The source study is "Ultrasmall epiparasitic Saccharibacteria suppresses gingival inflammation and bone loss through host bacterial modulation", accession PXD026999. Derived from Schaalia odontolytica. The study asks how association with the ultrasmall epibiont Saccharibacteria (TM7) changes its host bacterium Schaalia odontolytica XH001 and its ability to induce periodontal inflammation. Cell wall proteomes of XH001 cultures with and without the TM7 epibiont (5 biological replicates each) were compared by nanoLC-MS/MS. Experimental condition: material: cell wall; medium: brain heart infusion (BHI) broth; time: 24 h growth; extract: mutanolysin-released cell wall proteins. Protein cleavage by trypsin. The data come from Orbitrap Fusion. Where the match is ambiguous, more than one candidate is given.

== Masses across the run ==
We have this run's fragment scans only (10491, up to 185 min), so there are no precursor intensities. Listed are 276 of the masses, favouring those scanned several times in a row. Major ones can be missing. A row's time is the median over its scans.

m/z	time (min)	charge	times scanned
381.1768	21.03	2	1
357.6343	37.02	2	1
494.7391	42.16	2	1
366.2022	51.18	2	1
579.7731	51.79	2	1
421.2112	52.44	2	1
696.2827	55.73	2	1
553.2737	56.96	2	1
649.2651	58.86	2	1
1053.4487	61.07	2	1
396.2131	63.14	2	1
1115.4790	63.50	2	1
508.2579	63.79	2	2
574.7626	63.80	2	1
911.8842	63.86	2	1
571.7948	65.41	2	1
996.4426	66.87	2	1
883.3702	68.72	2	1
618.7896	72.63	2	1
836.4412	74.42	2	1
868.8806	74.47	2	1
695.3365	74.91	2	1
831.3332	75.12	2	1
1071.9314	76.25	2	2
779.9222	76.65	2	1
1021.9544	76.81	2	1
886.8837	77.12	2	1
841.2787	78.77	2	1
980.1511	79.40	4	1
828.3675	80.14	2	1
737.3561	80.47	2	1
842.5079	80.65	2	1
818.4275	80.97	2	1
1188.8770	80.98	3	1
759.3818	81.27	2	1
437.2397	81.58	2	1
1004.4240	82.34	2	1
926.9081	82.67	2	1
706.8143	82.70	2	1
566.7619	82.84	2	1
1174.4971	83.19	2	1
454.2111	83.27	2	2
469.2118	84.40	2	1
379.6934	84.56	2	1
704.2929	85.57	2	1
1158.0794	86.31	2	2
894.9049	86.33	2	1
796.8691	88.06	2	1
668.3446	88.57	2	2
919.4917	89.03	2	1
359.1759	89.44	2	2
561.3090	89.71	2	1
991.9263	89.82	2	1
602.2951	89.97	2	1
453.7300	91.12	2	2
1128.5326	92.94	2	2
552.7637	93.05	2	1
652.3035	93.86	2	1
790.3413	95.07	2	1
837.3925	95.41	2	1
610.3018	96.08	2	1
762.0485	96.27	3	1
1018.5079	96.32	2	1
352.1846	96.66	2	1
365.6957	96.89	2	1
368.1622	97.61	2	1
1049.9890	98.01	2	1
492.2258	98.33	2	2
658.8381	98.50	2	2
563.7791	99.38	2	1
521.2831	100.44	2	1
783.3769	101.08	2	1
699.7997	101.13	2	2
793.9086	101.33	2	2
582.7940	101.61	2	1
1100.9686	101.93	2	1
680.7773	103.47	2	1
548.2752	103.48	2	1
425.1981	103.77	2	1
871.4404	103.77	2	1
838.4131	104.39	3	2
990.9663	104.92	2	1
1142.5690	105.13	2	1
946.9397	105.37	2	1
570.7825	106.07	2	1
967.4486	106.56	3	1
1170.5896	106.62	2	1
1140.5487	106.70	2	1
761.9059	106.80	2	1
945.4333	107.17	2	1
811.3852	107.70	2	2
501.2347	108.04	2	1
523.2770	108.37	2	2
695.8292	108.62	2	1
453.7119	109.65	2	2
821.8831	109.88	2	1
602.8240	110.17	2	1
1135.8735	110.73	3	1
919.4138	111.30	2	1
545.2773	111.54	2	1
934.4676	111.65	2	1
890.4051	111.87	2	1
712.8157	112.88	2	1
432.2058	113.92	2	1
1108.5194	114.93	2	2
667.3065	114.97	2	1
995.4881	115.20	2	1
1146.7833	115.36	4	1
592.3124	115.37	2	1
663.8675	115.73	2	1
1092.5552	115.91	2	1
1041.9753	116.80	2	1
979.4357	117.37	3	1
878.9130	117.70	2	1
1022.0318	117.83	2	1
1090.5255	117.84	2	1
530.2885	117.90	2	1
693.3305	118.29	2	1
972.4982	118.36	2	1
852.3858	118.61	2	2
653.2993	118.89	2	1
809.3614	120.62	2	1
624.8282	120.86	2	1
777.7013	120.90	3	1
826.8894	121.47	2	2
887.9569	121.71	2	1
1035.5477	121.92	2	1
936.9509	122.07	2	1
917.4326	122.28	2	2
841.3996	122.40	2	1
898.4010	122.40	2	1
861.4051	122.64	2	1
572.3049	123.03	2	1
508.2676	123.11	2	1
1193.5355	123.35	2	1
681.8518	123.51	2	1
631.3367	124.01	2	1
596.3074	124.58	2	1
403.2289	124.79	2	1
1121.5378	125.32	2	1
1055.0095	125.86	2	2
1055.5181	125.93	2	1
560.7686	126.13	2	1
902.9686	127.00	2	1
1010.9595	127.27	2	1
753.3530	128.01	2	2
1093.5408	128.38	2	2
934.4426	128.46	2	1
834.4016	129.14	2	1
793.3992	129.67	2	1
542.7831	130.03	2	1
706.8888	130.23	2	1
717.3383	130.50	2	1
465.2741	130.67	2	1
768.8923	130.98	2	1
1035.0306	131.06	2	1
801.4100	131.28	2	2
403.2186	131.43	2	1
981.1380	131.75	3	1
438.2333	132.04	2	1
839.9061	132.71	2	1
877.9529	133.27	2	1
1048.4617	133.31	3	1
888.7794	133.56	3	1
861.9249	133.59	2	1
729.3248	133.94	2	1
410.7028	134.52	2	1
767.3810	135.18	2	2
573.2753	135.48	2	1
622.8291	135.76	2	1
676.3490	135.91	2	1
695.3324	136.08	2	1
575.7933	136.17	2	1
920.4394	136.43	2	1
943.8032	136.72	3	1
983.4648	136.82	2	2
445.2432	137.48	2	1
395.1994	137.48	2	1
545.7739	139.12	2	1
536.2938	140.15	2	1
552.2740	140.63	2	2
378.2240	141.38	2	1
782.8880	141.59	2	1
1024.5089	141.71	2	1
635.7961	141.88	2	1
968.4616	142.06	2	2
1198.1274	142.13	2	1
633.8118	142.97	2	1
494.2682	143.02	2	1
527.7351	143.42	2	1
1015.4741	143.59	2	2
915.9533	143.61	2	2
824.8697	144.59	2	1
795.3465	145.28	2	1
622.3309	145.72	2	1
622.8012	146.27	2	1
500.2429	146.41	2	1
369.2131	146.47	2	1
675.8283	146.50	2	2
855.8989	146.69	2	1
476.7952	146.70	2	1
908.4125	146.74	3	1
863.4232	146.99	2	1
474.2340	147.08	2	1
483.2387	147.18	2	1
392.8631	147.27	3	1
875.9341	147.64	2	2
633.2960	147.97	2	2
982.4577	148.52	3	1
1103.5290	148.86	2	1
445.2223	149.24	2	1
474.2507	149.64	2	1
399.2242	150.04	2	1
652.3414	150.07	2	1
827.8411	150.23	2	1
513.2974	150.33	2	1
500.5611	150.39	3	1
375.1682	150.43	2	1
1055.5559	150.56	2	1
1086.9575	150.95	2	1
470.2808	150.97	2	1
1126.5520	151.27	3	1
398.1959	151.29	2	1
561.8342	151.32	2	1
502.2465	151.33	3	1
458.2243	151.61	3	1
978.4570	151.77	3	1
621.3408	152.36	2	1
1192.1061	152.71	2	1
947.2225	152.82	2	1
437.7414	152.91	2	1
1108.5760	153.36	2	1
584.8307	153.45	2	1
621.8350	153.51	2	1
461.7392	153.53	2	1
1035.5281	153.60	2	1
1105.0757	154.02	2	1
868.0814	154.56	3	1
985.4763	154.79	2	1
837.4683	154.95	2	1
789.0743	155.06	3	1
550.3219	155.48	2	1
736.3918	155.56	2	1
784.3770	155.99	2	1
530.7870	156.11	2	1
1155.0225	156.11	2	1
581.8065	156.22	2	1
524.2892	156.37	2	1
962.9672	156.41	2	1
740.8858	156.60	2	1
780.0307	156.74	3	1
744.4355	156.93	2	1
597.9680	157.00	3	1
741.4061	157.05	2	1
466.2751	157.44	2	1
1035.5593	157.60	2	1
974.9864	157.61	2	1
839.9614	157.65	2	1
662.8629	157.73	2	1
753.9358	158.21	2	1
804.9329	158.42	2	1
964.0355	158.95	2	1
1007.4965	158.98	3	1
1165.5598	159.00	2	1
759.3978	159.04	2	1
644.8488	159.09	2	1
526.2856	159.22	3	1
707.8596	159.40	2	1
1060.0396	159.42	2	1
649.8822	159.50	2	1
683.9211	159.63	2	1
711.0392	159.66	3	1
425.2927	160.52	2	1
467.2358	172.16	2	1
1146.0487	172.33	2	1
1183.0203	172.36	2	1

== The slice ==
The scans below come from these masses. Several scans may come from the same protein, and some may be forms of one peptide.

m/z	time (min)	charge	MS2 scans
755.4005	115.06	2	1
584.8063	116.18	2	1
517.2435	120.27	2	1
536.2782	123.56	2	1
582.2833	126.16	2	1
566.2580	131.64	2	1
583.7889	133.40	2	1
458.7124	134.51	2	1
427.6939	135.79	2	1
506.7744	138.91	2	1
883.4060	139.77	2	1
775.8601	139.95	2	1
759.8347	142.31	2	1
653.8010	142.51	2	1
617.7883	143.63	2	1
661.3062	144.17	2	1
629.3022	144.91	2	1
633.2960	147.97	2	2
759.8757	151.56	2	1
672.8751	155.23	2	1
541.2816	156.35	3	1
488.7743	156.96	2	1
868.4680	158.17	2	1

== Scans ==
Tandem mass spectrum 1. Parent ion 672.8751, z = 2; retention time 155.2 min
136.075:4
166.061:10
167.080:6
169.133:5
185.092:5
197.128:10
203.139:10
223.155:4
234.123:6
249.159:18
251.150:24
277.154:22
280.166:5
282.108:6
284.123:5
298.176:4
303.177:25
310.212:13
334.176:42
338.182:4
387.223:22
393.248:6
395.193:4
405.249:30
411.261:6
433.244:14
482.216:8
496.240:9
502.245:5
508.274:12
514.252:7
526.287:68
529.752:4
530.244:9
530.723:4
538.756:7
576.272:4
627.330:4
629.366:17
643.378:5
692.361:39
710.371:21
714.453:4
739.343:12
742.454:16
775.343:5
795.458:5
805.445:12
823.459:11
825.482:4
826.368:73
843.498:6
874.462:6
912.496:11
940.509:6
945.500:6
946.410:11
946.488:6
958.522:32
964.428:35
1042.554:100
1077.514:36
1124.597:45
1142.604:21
Matched peaks:
m/z 203.139: y2
m/z 387.223: y4
m/z 502.245: y5
m/z 912.496: y9
m/z 277.154: b2
m/z 334.176: b3
m/z 433.244: b4
m/z 629.366: b6
m/z 742.454: b7
m/z 843.498: b8
m/z 958.522: b9
m/z 1142.604: b11
m/z 825.482: b8-H2O
m/z 940.509: b9-H2O
m/z 1124.597: b11-H2O
m/z 249.159: a2
m/z 405.249: a4
m/z 714.453: a7
m/z 280.166: internal-PSI-H2O
m/z 298.176: internal-PSI
m/z 310.212: internal-PVL
m/z 411.261: internal-PVLT
m/z 526.287: internal-PVLTD
m/z 136.075: Imm-Y
Putative peptide: LYGVPVLTDPSIA (99%)
Protein: Extracellular solute-binding protein (FOC40_02760, A0A857A5Y4)

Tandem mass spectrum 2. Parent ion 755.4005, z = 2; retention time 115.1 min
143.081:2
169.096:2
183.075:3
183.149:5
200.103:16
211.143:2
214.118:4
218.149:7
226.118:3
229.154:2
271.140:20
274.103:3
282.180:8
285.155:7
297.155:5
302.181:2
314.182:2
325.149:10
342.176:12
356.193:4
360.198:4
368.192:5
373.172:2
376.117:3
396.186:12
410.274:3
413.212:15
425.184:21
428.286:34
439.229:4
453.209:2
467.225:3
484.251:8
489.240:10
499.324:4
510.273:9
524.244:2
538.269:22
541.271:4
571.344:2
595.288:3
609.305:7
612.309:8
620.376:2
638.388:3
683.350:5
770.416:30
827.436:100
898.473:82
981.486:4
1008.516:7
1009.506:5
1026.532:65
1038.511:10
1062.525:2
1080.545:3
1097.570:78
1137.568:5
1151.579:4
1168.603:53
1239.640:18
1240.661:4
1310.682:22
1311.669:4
Matched peaks:
m/z 360.198: y3
m/z 489.240: y4
m/z 770.416: y7
m/z 827.436: y8
m/z 898.473: y9
m/z 1026.532: y10
m/z 1097.570: y11
m/z 1168.603: y12
m/z 1239.640: y13
m/z 1310.682: y14
m/z 200.103: b2
m/z 271.140: b3
m/z 342.176: b4
m/z 413.212: b5
m/z 484.251: b6
m/z 612.309: b7
m/z 683.350: b8
m/z 1008.516: y10-H2O
m/z 1009.506: y10-NH3
m/z 1080.545: y11-NH3
m/z 1151.579: y12-NH3
m/z 183.075: b2-NH3
m/z 325.149: b4-NH3
m/z 396.186: b5-NH3
m/z 467.225: b6-NH3
m/z 595.288: b7-NH3
m/z 314.182: a4
m/z 143.081: internal-AA
m/z 169.096: internal-PA
m/z 214.118: internal-AAA
m/z 226.118: internal-AGP
m/z 282.180: internal-PAI
m/z 285.155: internal-AAAA
m/z 297.155: internal-AGPA
Putative peptide: AQAAAAQAGPAIENAR (90%)
Protein: Uncharacterized protein (FOC40_00710, A0A857A4U1)

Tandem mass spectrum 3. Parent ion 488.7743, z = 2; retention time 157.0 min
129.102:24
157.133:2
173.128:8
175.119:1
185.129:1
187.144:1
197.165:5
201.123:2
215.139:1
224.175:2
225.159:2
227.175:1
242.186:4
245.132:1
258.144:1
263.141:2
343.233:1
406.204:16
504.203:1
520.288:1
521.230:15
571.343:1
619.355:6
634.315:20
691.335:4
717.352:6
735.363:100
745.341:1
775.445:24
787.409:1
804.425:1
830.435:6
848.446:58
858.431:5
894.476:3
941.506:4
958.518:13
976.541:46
Matched peaks:
m/z 175.119: y1
m/z 406.204: y4
m/z 521.230: y5
m/z 634.315: y6
m/z 735.363: y7
m/z 848.446: y8
m/z 242.186: b2
m/z 343.233: b3
m/z 571.343: b5
m/z 504.203: y5-NH3
m/z 717.352: y7-H2O
m/z 830.435: y8-H2O
m/z 224.175: b2-H2O
m/z 225.159: b2-NH3
m/z 976.541: p
m/z 187.144: internal-LT-CO
m/z 215.139: internal-LT
Putative peptide: KLTLDSSGR (99%)
Protein: Extracellular solute-binding protein (FOC40_02760, A0A857A5Y4)

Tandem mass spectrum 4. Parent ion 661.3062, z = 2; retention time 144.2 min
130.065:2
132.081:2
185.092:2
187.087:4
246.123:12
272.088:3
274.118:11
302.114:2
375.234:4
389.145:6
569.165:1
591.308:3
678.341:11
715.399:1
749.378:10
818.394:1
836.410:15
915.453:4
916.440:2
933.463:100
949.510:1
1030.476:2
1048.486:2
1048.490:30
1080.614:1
Matched peaks:
m/z 375.234: y3
m/z 591.308: y5
m/z 678.341: y6
m/z 749.378: y7
m/z 836.410: y8
m/z 933.463: y9
m/z 1048.490: y10
m/z 274.118: b2
m/z 389.145: b3
m/z 818.394: y8-H2O
m/z 915.453: y9-H2O
m/z 916.440: y9-NH3
m/z 1030.476: y10-H2O
m/z 246.123: a2
m/z 185.092: internal-PS
m/z 302.114: internal-WD
Putative peptide: SWDPSASTDSLR (99%)
Protein: Extracellular solute-binding protein (FOC40_02760, A0A857A5Y4)

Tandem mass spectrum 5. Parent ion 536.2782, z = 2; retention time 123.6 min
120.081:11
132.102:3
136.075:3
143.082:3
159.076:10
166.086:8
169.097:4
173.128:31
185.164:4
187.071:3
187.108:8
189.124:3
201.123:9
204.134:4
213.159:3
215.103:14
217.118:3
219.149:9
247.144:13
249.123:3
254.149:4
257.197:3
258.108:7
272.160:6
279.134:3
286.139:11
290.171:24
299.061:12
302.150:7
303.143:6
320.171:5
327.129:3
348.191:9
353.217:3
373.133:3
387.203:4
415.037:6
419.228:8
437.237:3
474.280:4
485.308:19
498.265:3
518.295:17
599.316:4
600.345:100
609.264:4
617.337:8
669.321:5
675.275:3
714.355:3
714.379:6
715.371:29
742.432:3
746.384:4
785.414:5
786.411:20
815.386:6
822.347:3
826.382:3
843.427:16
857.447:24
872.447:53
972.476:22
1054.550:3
Matched peaks:
m/z 600.345: y6
m/z 715.371: y7
m/z 786.411: y8
m/z 857.447: y9
m/z 972.476: y10
m/z 215.103: b2
m/z 286.139: b3
m/z 187.108: a2
m/z 258.108: internal-DAA
m/z 373.133: internal-DAAD
Putative peptide: VDAADPAASVR (90%)
Protein: Molybdenum cofactor biosynthesis protein MoaD (APY09_03655, A0A0V8RZR2)

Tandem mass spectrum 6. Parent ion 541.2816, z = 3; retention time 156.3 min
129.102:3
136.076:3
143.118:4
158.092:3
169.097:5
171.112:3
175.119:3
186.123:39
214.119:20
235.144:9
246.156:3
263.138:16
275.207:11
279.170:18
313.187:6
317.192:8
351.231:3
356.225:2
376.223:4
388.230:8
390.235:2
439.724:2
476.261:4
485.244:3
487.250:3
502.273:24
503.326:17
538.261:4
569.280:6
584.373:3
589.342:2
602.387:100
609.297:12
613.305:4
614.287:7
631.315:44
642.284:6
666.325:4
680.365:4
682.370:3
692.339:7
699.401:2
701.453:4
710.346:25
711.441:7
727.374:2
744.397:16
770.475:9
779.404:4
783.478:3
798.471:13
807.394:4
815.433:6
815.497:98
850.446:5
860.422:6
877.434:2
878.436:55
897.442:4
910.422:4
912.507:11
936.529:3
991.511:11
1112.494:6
Matched peaks:
m/z 175.119: y1
m/z 246.156: y2
m/z 317.192: y3
m/z 388.230: y4
m/z 502.273: y5
m/z 631.315: y6
m/z 744.397: y7
m/z 815.433: y8
m/z 538.261: b5
m/z 609.297: b6
m/z 710.346: b7
m/z 807.394: b8
m/z 878.436: b9
m/z 439.724: b9^2+
m/z 991.511: b10
m/z 158.092: y1-NH3
m/z 485.244: y5-NH3
m/z 613.305: y6-H2O
m/z 614.287: y6-NH3
m/z 727.374: y7-NH3
m/z 692.339: b7-H2O
m/z 860.422: b9-H2O
m/z 779.404: a8
m/z 850.446: a9
m/z 214.119: internal-AAA
Putative peptide: SAIEHATPAIENAAAR (99%)
Protein: Uncharacterized protein (FOC40_00710, A0A857A4U1)

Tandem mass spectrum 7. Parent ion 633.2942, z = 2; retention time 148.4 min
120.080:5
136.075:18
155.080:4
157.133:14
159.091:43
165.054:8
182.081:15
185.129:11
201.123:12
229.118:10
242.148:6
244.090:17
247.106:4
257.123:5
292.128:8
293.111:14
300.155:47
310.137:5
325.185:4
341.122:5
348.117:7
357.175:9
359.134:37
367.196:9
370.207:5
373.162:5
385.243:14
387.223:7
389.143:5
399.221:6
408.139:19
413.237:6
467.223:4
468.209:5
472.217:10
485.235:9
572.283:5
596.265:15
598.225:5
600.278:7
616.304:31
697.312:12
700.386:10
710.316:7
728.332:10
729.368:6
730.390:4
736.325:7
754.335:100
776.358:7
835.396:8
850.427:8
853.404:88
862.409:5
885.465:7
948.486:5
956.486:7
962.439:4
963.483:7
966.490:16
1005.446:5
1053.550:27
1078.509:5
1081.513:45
Matched peaks:
m/z 182.081: y1
m/z 310.137: y2
m/z 359.134: b3
m/z 472.217: b4
m/z 600.278: b5
m/z 728.332: b7
m/z 292.128: y2-H2O
m/z 293.111: y2-NH3
m/z 408.139: y3-NH3
m/z 776.358: y7-H2O
m/z 341.122: b3-H2O
m/z 710.316: b7-H2O
m/z 572.283: a5
m/z 242.148: internal-GAI
m/z 257.123: internal-QGA
m/z 300.155: internal-AID
m/z 357.175: internal-IDQ
m/z 370.207: internal-LQGA
m/z 136.075: Imm-Y
m/z 159.091: Imm-W
Putative peptide: DGWLQGAIDQY (99%)
Protein: Extracellular solute-binding protein (FOC40_02760, A0A857A5Y4)

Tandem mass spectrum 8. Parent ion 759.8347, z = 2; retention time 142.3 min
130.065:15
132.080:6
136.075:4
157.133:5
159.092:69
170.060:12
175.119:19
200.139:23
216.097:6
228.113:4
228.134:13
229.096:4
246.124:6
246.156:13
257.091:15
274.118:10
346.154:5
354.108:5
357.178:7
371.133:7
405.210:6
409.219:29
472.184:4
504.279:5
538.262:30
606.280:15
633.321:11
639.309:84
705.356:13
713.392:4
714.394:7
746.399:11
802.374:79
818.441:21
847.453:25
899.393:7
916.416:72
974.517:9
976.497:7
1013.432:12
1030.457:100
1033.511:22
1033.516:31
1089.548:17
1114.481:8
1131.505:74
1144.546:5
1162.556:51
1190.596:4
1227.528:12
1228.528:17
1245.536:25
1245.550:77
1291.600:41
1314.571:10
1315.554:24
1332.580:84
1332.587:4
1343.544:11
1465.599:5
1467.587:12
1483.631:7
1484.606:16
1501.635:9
Matched peaks:
m/z 175.119: y1
m/z 246.156: y2
m/z 409.219: y3
m/z 538.262: y4
m/z 639.309: y5
m/z 802.374: y6
m/z 916.416: y7
m/z 1030.457: y8
m/z 1131.505: y9
m/z 1245.550: y10
m/z 1332.580: y11
m/z 274.118: b2
m/z 899.393: y7-NH3
m/z 1013.432: y8-NH3
m/z 1114.481: y9-NH3
m/z 1227.528: y10-H2O
m/z 1228.528: y10-NH3
m/z 1314.571: y11-H2O
m/z 1315.554: y11-NH3
m/z 371.133: b3-NH3
m/z 472.184: b4-NH3
m/z 246.124: a2
m/z 216.097: internal-NT
m/z 136.075: Imm-Y
m/z 159.092: Imm-W
Putative peptide: WSNTNNYTEYAR (99%)
Protein: Extracellular solute-binding protein (FOC40_02760, A0A857A5Y4)

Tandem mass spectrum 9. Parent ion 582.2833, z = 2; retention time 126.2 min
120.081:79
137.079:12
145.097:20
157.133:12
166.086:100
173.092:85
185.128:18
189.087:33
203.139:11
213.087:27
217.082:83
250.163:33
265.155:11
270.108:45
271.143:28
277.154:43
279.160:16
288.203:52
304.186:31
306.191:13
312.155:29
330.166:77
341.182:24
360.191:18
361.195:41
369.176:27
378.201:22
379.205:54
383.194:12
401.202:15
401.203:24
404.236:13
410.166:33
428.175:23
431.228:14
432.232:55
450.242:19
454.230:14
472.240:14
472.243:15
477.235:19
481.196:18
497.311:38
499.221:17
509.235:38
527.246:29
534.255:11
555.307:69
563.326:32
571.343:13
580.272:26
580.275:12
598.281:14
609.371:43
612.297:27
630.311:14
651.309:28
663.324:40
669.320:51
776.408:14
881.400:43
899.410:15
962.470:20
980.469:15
Matched peaks:
m/z 166.086: y1
m/z 265.155: y2
m/z 477.235: y4
m/z 534.255: y5
m/z 217.082: b2
m/z 330.166: b3
m/z 401.203: b4
m/z 472.240: b5
m/z 630.311: b7
m/z 899.410: b10
m/z 312.155: b3-H2O
m/z 383.194: b4-H2O
m/z 454.230: b5-H2O
m/z 612.297: b7-H2O
m/z 669.320: b8-H2O
m/z 881.400: b10-H2O
m/z 980.469: b11-H2O
m/z 189.087: a2
m/z 270.108: internal-GPD
m/z 369.176: internal-GPDV
m/z 120.081: Imm-F
Putative peptide: SELAAGTGPDVF (99%)
Protein: Extracellular solute-binding protein (FOC40_02760, A0A857A5Y4)

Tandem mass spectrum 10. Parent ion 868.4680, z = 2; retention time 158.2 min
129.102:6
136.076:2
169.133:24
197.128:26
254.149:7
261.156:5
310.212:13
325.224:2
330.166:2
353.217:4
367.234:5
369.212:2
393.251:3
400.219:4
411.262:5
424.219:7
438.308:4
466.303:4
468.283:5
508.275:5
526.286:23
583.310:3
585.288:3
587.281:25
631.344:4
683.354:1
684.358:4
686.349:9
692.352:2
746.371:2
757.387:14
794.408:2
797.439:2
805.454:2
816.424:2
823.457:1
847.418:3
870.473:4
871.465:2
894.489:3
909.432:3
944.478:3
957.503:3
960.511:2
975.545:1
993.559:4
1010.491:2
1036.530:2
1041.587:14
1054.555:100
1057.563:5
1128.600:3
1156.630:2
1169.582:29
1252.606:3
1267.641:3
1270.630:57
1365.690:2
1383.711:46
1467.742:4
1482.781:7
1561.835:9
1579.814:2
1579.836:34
Matched peaks:
m/z 261.156: y2
m/z 424.219: y3
m/z 587.281: y4
m/z 686.349: y5
m/z 757.387: y6
m/z 870.473: y7
m/z 957.503: y8
m/z 1054.555: y9
m/z 1169.582: y10
m/z 1270.630: y11
m/z 1383.711: y12
m/z 1482.781: y13
m/z 1579.836: y14
m/z 254.149: b3
m/z 353.217: b4
m/z 466.303: b5
m/z 683.354: y12-H2O^2+
m/z 1561.835: y14-H2O
m/z 129.102: a2
m/z 325.224: a4
m/z 438.308: a5
m/z 169.133: internal-VP-CO
m/z 197.128: internal-VP
m/z 310.212: internal-PVL
m/z 330.166: internal-LTD
m/z 369.212: internal-PSIA
m/z 411.262: internal-PVLT
m/z 468.283: internal-PSIAV
m/z 526.286: internal-PVLTD
m/z 631.344: internal-PSIAVY
m/z 136.076: Imm-Y
Putative peptide: GVPVLTDPSIAVYYNK (99%)
Protein: Extracellular solute-binding protein (FOC40_02760, A0A857A5Y4)

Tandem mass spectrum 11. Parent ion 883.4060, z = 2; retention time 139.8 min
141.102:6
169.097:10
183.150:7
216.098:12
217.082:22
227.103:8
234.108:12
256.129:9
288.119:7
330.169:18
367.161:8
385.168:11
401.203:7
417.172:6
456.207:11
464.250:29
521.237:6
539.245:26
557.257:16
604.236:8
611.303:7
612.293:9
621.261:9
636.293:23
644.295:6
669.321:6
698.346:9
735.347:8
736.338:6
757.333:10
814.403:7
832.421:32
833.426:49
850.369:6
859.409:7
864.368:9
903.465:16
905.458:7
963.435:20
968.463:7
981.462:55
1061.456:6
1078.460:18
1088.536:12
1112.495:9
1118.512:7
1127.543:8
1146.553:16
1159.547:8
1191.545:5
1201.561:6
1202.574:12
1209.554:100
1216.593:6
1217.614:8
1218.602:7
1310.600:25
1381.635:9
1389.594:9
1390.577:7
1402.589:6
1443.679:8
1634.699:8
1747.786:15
Against scan 9, the neutral mass is about 602.25 Da heavier. The peaks in common include that scan's b2, b3 and b4.
Matched peaks:
m/z 234.108: y2
m/z 621.261: y5
m/z 217.082: b2
m/z 330.169: b3
m/z 401.203: b4
m/z 216.098: y2-H2O
m/z 417.172: y4-H2O
m/z 604.236: y5-NH3
m/z 850.369: y7-NH3
m/z 612.293: b7-H2O
m/z 669.321: b8-H2O
m/z 1127.543: b12-H2O
Putative peptide: SELAAGTGPDVFWSNTN (90%)
Protein: Extracellular solute-binding protein (FOC40_02760, A0A857A5Y4)

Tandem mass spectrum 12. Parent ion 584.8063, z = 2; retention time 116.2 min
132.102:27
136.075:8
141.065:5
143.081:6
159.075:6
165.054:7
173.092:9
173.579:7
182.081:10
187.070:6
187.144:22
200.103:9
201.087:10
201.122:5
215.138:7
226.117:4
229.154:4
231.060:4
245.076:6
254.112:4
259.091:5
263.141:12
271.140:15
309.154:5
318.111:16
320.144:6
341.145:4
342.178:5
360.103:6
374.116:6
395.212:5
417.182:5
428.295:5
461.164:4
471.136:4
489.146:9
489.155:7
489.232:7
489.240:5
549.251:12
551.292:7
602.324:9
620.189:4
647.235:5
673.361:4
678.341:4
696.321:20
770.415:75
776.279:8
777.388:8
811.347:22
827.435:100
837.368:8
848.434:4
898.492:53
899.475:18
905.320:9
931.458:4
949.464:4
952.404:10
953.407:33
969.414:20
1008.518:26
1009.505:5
Against scan 2, this peptide measures about 341.19 Da lighter. Shared peaks include scan 2's y4, y7 and y8.
Matched peaks:
m/z 489.240: y4
m/z 602.324: y5
m/z 673.361: y6
m/z 770.415: y7
m/z 827.435: y8
m/z 143.081: b2
m/z 271.140: b3
m/z 342.178: b4
m/z 1008.518: y10-H2O
m/z 1009.505: y10-NH3
m/z 254.112: b3-NH3
m/z 226.117: internal-AGP
Putative peptide: AAQAGPAIENAR (99%)
Protein: Uncharacterized protein (FOC40_00710, A0A857A4U1)

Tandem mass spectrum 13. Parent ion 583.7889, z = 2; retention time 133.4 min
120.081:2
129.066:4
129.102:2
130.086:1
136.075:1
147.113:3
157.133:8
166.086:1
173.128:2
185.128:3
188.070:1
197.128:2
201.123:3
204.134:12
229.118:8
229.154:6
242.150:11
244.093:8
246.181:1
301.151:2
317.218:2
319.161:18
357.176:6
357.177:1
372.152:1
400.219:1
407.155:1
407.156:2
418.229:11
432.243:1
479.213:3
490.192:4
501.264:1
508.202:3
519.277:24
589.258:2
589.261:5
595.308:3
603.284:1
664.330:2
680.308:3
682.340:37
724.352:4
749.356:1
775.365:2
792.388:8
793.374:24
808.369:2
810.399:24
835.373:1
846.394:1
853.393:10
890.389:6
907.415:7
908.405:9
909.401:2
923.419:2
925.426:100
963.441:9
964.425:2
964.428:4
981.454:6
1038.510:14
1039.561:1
Matched peaks:
m/z 147.113: y1
m/z 204.134: y2
m/z 319.161: y3
m/z 418.229: y4
m/z 519.277: y5
m/z 682.340: y6
m/z 810.399: y7
m/z 925.426: y8
m/z 1038.510: y9
m/z 129.066: b2
m/z 242.150: b3
m/z 357.177: b4
m/z 963.441: b9
m/z 129.102: y1-H2O
m/z 130.086: y1-NH3
m/z 301.151: y3-H2O
m/z 400.219: y4-H2O
m/z 501.264: y5-H2O
m/z 664.330: y6-H2O
m/z 792.388: y7-H2O
m/z 793.374: y7-NH3
m/z 907.415: y8-H2O
m/z 908.405: y8-NH3
m/z 157.133: internal-AI-CO
m/z 173.128: internal-TV-CO
m/z 185.128: internal-AI
m/z 201.123: internal-TV
m/z 229.118: internal-ID
m/z 244.093: internal-DQ
m/z 407.156: internal-DQY
m/z 479.213: internal-YTVD
m/z 508.202: internal-DQYT
m/z 136.075: Imm-Y
m/z 909.401: y8-NH3 M+1
Putative peptide: GAIDQYTVDGK (99%)
Protein: Extracellular solute-binding protein (FOC40_02760, A0A857A5Y4)

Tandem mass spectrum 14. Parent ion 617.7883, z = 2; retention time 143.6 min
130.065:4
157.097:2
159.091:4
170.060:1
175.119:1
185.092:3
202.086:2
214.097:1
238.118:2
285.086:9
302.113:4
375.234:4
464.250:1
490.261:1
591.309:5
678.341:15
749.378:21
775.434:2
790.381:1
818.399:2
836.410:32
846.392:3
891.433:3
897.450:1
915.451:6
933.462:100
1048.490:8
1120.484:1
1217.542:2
Relative to scan 4, the neutral mass is about 87.04 Da lighter. Recurring here: scan 4's y3, y5, y6, y7, y8, y9 and y10. Moved by the same mass: scan 4's b3 to 302.113 (b2 here).
Matched peaks:
m/z 175.119: y1
m/z 375.234: y3
m/z 490.261: y4
m/z 591.309: y5
m/z 678.341: y6
m/z 749.378: y7
m/z 836.410: y8
m/z 933.462: y9
m/z 1048.490: y10
m/z 302.113: b2
m/z 818.399: y8-H2O
m/z 915.451: y9-H2O
m/z 157.097: internal-PS-CO
m/z 185.092: internal-PS
m/z 159.091: Imm-W
Putative peptide: WDPSASTDSLR (99%)
Protein: Extracellular solute-binding protein (FOC40_02760, A0A857A5Y4)

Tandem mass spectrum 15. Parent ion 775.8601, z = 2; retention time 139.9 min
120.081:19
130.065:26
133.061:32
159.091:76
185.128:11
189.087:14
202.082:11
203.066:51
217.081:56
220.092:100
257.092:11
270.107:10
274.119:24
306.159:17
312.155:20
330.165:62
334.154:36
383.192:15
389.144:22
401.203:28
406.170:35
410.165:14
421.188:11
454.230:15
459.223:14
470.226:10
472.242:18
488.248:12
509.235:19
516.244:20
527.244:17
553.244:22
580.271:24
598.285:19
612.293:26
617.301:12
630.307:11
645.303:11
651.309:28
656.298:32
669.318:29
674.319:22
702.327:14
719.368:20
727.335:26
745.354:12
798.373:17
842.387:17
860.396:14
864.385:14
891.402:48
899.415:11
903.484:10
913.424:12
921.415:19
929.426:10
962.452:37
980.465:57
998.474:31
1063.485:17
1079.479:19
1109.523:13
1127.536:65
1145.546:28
Compared with scan 11, the neutral mass is about 215.09 Da lighter. Recurring here: scan 11's b2, b3 and b4. Moved by the same mass: that scan's y5 to 406.170 (y3 here).
Matched peaks:
m/z 133.061: y1
m/z 220.092: y2
m/z 406.170: y3
m/z 553.244: y4
m/z 864.385: y7
m/z 921.415: y8
m/z 1079.479: y10
m/z 217.081: b2
m/z 330.165: b3
m/z 401.203: b4
m/z 472.242: b5
m/z 630.307: b7
m/z 899.415: b10
m/z 998.474: b11
m/z 1145.546: b12
m/z 202.082: y2-H2O
m/z 203.066: y2-NH3
m/z 389.144: y3-NH3
m/z 312.155: b3-H2O
m/z 383.192: b4-H2O
m/z 454.230: b5-H2O
m/z 612.293: b7-H2O
m/z 669.318: b8-H2O
m/z 980.465: b11-H2O
m/z 1127.536: b12-H2O
m/z 189.087: a2
m/z 185.128: internal-LA
m/z 270.107: internal-GPD
m/z 274.119: internal-WS
m/z 306.159: internal-FW-CO
m/z 334.154: internal-FW
m/z 421.188: internal-FWS
m/z 459.223: internal-PDVF
m/z 645.303: internal-PDVFW
m/z 120.081: Imm-F
m/z 159.091: Imm-W
Putative peptide: SELAAGTGPDVFWSN (99%)
Protein: Extracellular solute-binding protein (FOC40_02760, A0A857A5Y4)

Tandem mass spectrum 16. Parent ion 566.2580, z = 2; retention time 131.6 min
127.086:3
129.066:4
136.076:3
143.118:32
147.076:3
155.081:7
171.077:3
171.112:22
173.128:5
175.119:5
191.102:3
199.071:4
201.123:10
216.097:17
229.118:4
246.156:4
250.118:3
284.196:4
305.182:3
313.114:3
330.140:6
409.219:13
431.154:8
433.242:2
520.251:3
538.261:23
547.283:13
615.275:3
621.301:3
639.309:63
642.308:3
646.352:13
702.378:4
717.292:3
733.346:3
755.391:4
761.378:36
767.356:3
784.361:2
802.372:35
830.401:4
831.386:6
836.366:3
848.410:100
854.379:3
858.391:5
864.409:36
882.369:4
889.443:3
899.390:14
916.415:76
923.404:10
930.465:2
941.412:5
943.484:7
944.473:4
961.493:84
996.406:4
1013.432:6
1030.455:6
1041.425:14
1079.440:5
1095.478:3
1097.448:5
Compared with scan 8, the neutral mass is about 387.15 Da lighter. The peaks in common include scan 8's y1, y2, y3, y4, y5, y6, y7 and y8.
Matched peaks:
m/z 175.119: y1
m/z 246.156: y2
m/z 409.219: y3
m/z 538.261: y4
m/z 639.309: y5
m/z 802.372: y6
m/z 916.415: y7
m/z 1030.455: y8
m/z 216.097: b2
m/z 330.140: b3
m/z 520.251: y4-H2O
m/z 621.301: y5-H2O
m/z 784.361: y6-H2O
m/z 899.390: y7-NH3
m/z 1013.432: y8-NH3
m/z 199.071: b2-NH3
m/z 313.114: b3-NH3
m/z 136.076: Imm-Y
Putative peptide: TNNYTEYAR (99%)
Protein: Extracellular solute-binding protein (FOC40_02760, A0A857A5Y4)

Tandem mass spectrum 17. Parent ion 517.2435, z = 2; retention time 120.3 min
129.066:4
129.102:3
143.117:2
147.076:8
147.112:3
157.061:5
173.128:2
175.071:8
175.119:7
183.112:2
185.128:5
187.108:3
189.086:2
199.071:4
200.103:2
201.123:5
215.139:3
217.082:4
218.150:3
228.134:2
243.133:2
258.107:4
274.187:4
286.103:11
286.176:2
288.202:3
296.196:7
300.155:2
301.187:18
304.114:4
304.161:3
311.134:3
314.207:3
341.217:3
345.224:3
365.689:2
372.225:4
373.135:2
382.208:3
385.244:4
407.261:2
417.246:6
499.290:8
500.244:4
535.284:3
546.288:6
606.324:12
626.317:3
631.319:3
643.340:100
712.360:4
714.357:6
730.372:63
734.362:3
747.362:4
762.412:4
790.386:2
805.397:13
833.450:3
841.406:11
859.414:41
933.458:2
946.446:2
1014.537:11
Matched peaks:
m/z 175.119: y1
m/z 304.161: y2
m/z 417.246: y3
m/z 546.288: y4
m/z 643.340: y5
m/z 730.372: y6
m/z 365.689: y6^2+
m/z 859.414: y7
m/z 946.446: y8
m/z 175.071: b2
m/z 304.114: b3
m/z 626.317: y5-NH3
m/z 712.360: y6-H2O
m/z 841.406: y7-H2O
m/z 157.061: b2-H2O
m/z 286.103: b3-H2O
m/z 373.135: b4-H2O
m/z 147.076: a2
m/z 189.086: internal-SE-CO
m/z 199.071: internal-SE-H2O
m/z 215.139: internal-EL-CO
m/z 217.082: internal-SE
m/z 243.133: internal-EL
Putative peptide: SSESPELER (99%)
Protein: Molybdenum cofactor biosynthesis protein MoaD (APY09_03655, A0A0V8RZR2)

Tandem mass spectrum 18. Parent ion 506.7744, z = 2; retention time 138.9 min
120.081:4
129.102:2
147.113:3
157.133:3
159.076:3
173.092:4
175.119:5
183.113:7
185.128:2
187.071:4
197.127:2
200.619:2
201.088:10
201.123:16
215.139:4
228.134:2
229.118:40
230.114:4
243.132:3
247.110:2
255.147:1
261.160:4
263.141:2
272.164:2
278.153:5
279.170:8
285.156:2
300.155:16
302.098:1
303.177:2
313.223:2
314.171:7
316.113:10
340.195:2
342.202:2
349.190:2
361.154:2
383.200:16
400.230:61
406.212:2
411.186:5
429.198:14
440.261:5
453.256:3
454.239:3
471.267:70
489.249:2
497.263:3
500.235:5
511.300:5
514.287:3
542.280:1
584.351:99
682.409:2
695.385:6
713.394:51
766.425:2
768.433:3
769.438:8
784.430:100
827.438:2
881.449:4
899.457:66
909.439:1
Matched peaks:
m/z 175.119: y1
m/z 303.177: y3
m/z 400.230: y4
m/z 471.267: y5
m/z 584.351: y6
m/z 713.394: y7
m/z 784.430: y8
m/z 899.457: y9
m/z 229.118: b2
m/z 300.155: b3
m/z 429.198: b4
m/z 542.280: b5
m/z 383.200: y4-NH3
m/z 454.239: y5-NH3
m/z 695.385: y7-H2O
m/z 766.425: y8-H2O
m/z 881.449: y9-H2O
m/z 411.186: b4-H2O
m/z 201.123: a2
m/z 514.287: a5
m/z 157.133: internal-LA-CO
m/z 159.076: internal-DA-CO
m/z 173.092: internal-AE-CO
m/z 185.128: internal-LA
m/z 187.071: internal-DA
m/z 201.088: internal-AE
m/z 215.139: internal-EL-CO
m/z 243.132: internal-EL
m/z 314.171: internal-AEL
m/z 316.113: internal-DAE
Putative peptide: LDAELAPGAR (99%)
Protein: Molybdenum cofactor biosynthesis protein MoaD (APY09_03655, A0A0V8RZR2)

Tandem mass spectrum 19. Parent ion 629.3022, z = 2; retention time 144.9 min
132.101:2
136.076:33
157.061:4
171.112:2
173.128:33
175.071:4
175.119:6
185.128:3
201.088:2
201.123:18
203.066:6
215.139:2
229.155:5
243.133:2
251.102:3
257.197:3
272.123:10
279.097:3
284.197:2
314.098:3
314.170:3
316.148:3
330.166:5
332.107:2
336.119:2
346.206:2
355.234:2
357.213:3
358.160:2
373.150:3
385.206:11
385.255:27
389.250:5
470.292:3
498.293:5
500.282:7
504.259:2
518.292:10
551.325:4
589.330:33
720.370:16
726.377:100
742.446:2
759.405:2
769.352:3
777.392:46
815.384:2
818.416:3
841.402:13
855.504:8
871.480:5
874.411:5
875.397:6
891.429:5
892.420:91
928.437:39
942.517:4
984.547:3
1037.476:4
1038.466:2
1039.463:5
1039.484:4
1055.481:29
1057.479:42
Matched peaks:
m/z 175.119: y1
m/z 385.255: y3
m/z 500.282: y4
m/z 726.377: y6
m/z 841.402: y7
m/z 928.437: y8
m/z 1057.479: y9
m/z 201.123: b2
m/z 330.166: b3
m/z 1039.463: y9-H2O
m/z 173.128: a2
m/z 175.071: internal-SD-CO
m/z 203.066: internal-SD
m/z 215.139: internal-LE-CO
m/z 243.133: internal-LE
m/z 314.098: internal-ESD-H2O
m/z 332.107: internal-ESD
Putative peptide: SLESDPEDPLR (99%)
Protein: Molybdenum cofactor biosynthesis protein MoaD (APY09_03655, A0A0V8RZR2)

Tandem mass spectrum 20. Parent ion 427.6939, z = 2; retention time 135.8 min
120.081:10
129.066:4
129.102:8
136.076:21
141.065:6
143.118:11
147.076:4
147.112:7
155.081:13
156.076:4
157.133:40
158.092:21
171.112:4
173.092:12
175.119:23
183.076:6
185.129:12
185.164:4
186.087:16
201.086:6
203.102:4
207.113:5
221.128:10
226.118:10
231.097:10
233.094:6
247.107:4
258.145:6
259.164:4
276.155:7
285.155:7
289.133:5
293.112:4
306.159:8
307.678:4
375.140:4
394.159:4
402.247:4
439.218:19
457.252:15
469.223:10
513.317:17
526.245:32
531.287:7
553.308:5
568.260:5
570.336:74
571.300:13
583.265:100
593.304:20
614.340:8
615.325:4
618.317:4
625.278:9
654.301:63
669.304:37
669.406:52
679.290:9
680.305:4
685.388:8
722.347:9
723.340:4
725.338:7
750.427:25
Matched peaks:
m/z 175.119: y1
m/z 306.159: y2
m/z 469.223: y3
m/z 526.245: y4
m/z 583.265: y5
m/z 654.301: y6
m/z 725.338: y7
m/z 201.086: b2
m/z 158.092: y1-NH3
m/z 289.133: y2-NH3
m/z 183.076: b2-H2O
m/z 173.092: a2
m/z 186.087: internal-AGG
m/z 136.076: Imm-Y
Putative peptide: EAAGGYMR (99%)
Protein: Molybdenum cofactor biosynthesis protein MoaD (APY09_03655, A0A0V8RZR2)

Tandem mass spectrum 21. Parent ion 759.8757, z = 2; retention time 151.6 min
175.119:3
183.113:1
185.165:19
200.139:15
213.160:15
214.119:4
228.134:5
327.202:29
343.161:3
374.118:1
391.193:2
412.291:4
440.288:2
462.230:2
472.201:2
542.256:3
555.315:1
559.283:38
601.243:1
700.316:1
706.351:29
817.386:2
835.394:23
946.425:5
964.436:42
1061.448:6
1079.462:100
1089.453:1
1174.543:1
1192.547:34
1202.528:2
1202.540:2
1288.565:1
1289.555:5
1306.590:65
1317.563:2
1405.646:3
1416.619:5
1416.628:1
Matched peaks:
m/z 175.119: y1
m/z 391.193: y3
m/z 462.230: y4
m/z 559.283: y5
m/z 706.351: y6
m/z 835.394: y7
m/z 964.436: y8
m/z 1079.462: y9
m/z 1192.547: y10
m/z 1306.590: y11
m/z 1405.646: y12
m/z 213.160: b2
m/z 327.202: b3
m/z 440.288: b4
m/z 555.315: b5
m/z 542.256: y5-NH3
m/z 817.386: y7-H2O
m/z 946.425: y8-H2O
m/z 1061.448: y9-H2O
m/z 1174.543: y10-H2O
m/z 1289.555: y11-NH3
m/z 185.165: a2
m/z 412.291: a4
m/z 200.139: internal-NI-CO
m/z 214.119: internal-VN
m/z 228.134: internal-NI
m/z 343.161: internal-NID
m/z 374.118: internal-DEE
m/z 472.201: internal-NIDE
Putative peptide: IVNIDEEFPASER (99%)
Protein: Extracellular solute-binding protein (FOC40_02760, A0A857A5Y4)

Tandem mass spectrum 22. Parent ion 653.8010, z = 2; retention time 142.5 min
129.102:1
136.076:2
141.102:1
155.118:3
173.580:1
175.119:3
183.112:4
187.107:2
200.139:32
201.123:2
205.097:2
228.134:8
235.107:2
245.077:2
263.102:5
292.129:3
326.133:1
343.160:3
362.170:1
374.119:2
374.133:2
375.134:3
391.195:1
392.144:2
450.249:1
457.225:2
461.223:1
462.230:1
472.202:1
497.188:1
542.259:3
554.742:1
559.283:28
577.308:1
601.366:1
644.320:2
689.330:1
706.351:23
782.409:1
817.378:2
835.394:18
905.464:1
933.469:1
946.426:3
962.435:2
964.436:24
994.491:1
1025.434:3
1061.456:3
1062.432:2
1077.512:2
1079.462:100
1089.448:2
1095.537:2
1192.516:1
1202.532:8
Compared with scan 21, the neutral mass is about 212.15 Da lighter. Shared peaks include scan 21's y1, y3, y4, y5, y6, y7, y8 and y9. Moved by the same mass: scan 21's b4 to 228.134 (b2 here), b5 to 343.160 (b3 here).
Matched peaks:
m/z 175.119: y1
m/z 391.195: y3
m/z 462.230: y4
m/z 559.283: y5
m/z 706.351: y6
m/z 835.394: y7
m/z 964.436: y8
m/z 1079.462: y9
m/z 228.134: b2
m/z 343.160: b3
m/z 472.202: b4
m/z 542.259: y5-NH3
m/z 689.330: y6-NH3
m/z 817.378: y7-H2O
m/z 946.426: y8-H2O
m/z 1061.456: y9-H2O
m/z 1062.432: y9-NH3
m/z 326.133: b3-NH3
m/z 200.139: a2
m/z 245.077: internal-DE
m/z 374.119: internal-DEE
Putative peptide: NIDEEFPASER (99%)
Protein: Extracellular solute-binding protein (FOC40_02760, A0A857A5Y4)

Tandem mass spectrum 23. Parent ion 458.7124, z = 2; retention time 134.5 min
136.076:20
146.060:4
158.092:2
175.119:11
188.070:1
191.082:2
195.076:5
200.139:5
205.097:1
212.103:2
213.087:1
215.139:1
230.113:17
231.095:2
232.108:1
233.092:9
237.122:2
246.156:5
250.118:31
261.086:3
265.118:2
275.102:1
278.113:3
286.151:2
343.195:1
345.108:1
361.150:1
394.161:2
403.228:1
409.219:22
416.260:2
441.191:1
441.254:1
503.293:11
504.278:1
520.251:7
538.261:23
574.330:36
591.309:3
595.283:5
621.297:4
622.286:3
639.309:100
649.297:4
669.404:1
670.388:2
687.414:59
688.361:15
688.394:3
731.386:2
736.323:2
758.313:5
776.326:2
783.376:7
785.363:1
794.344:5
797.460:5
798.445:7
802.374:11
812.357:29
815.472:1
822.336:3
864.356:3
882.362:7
Compared with scan 16, the neutral mass is about 215.09 Da lighter. The peaks in common include that scan's y1, y2, y3, y4, y5 and y6.
Matched peaks:
m/z 175.119: y1
m/z 246.156: y2
m/z 409.219: y3
m/z 538.261: y4
m/z 639.309: y5
m/z 802.374: y6
m/z 278.113: b2
m/z 158.092: y1-NH3
m/z 520.251: y4-H2O
m/z 621.297: y5-H2O
m/z 622.286: y5-NH3
m/z 261.086: b2-NH3
m/z 361.150: b3-H2O
m/z 250.118: a2
m/z 237.122: internal-YT-CO
m/z 265.118: internal-YT
m/z 394.161: internal-YTE
m/z 136.076: Imm-Y
Putative peptide: NYTEYAR (99%)
Protein: Extracellular solute-binding protein (FOC40_02760, A0A857A5Y4)

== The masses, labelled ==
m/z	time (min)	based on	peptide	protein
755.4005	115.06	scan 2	AQAAAAQAGPAIENAR	Uncharacterized protein (A0A857A4U1)
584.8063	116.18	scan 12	AAQAGPAIENAR	Uncharacterized protein (A0A857A4U1)
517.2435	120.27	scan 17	SSESPELER	Molybdenum cofactor biosynthesis protein MoaD (A0A0V8RZR2)
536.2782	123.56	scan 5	VDAADPAASVR	Molybdenum cofactor biosynthesis protein MoaD (A0A0V8RZR2)
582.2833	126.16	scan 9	SELAAGTGPDVF	Extracellular solute-binding protein (A0A857A5Y4)
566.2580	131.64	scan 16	TNNYTEYAR	Extracellular solute-binding protein (A0A857A5Y4)
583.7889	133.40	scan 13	GAIDQYTVDGK	Extracellular solute-binding protein (A0A857A5Y4)
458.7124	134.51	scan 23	NYTEYAR	Extracellular solute-binding protein (A0A857A5Y4)
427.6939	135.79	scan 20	EAAGGYMR	Molybdenum cofactor biosynthesis protein MoaD (A0A0V8RZR2)
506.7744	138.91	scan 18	LDAELAPGAR	Molybdenum cofactor biosynthesis protein MoaD (A0A0V8RZR2)
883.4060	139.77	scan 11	SELAAGTGPDVFWSNTN	Extracellular solute-binding protein (A0A857A5Y4)
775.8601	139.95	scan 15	SELAAGTGPDVFWSN	Extracellular solute-binding protein (A0A857A5Y4)
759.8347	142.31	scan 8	WSNTNNYTEYAR	Extracellular solute-binding protein (A0A857A5Y4)
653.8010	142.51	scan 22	NIDEEFPASER	Extracellular solute-binding protein (A0A857A5Y4)
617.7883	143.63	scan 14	WDPSASTDSLR	Extracellular solute-binding protein (A0A857A5Y4)
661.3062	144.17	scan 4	SWDPSASTDSLR	Extracellular solute-binding protein (A0A857A5Y4)
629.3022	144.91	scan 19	SLESDPEDPLR	Molybdenum cofactor biosynthesis protein MoaD (A0A0V8RZR2)
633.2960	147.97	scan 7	DGWLQGAIDQY	Extracellular solute-binding protein (A0A857A5Y4)
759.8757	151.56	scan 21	IVNIDEEFPASER	Extracellular solute-binding protein (A0A857A5Y4)
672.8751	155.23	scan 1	LYGVPVLTDPSIA	Extracellular solute-binding protein (A0A857A5Y4)
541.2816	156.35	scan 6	SAIEHATPAIENAAAR	Uncharacterized protein (A0A857A4U1)
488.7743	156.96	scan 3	KLTLDSSGR	Extracellular solute-binding protein (A0A857A5Y4)
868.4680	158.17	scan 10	GVPVLTDPSIAVYYNK	Extracellular solute-binding protein (A0A857A5Y4)

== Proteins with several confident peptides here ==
- Scans 1, 3, 4, 7, 8, 9, 10, 11, 13, 14, 15, 16, 21, 22 and 23: 15 peptides of Extracellular solute-binding protein (FOC40_02760, A0A857A5Y4). These scans cover residues 80-103, 107-153, 170-181 and 186-194 of its 440 residues.
- Scans 2, 6 and 12: 3 peptides of Uncharacterized protein (FOC40_00710, A0A857A4U1). These scans cover residues 72-103 of its 217 residues.
- Scans 5, 17, 18, 19 and 20: 5 peptides of Molybdenum cofactor biosynthesis protein MoaD (APY09_03655, A0A0V8RZR2). These scans cover residues 112-122, 224-234, 262-269, 288-296 and 312-321 of its 331 residues.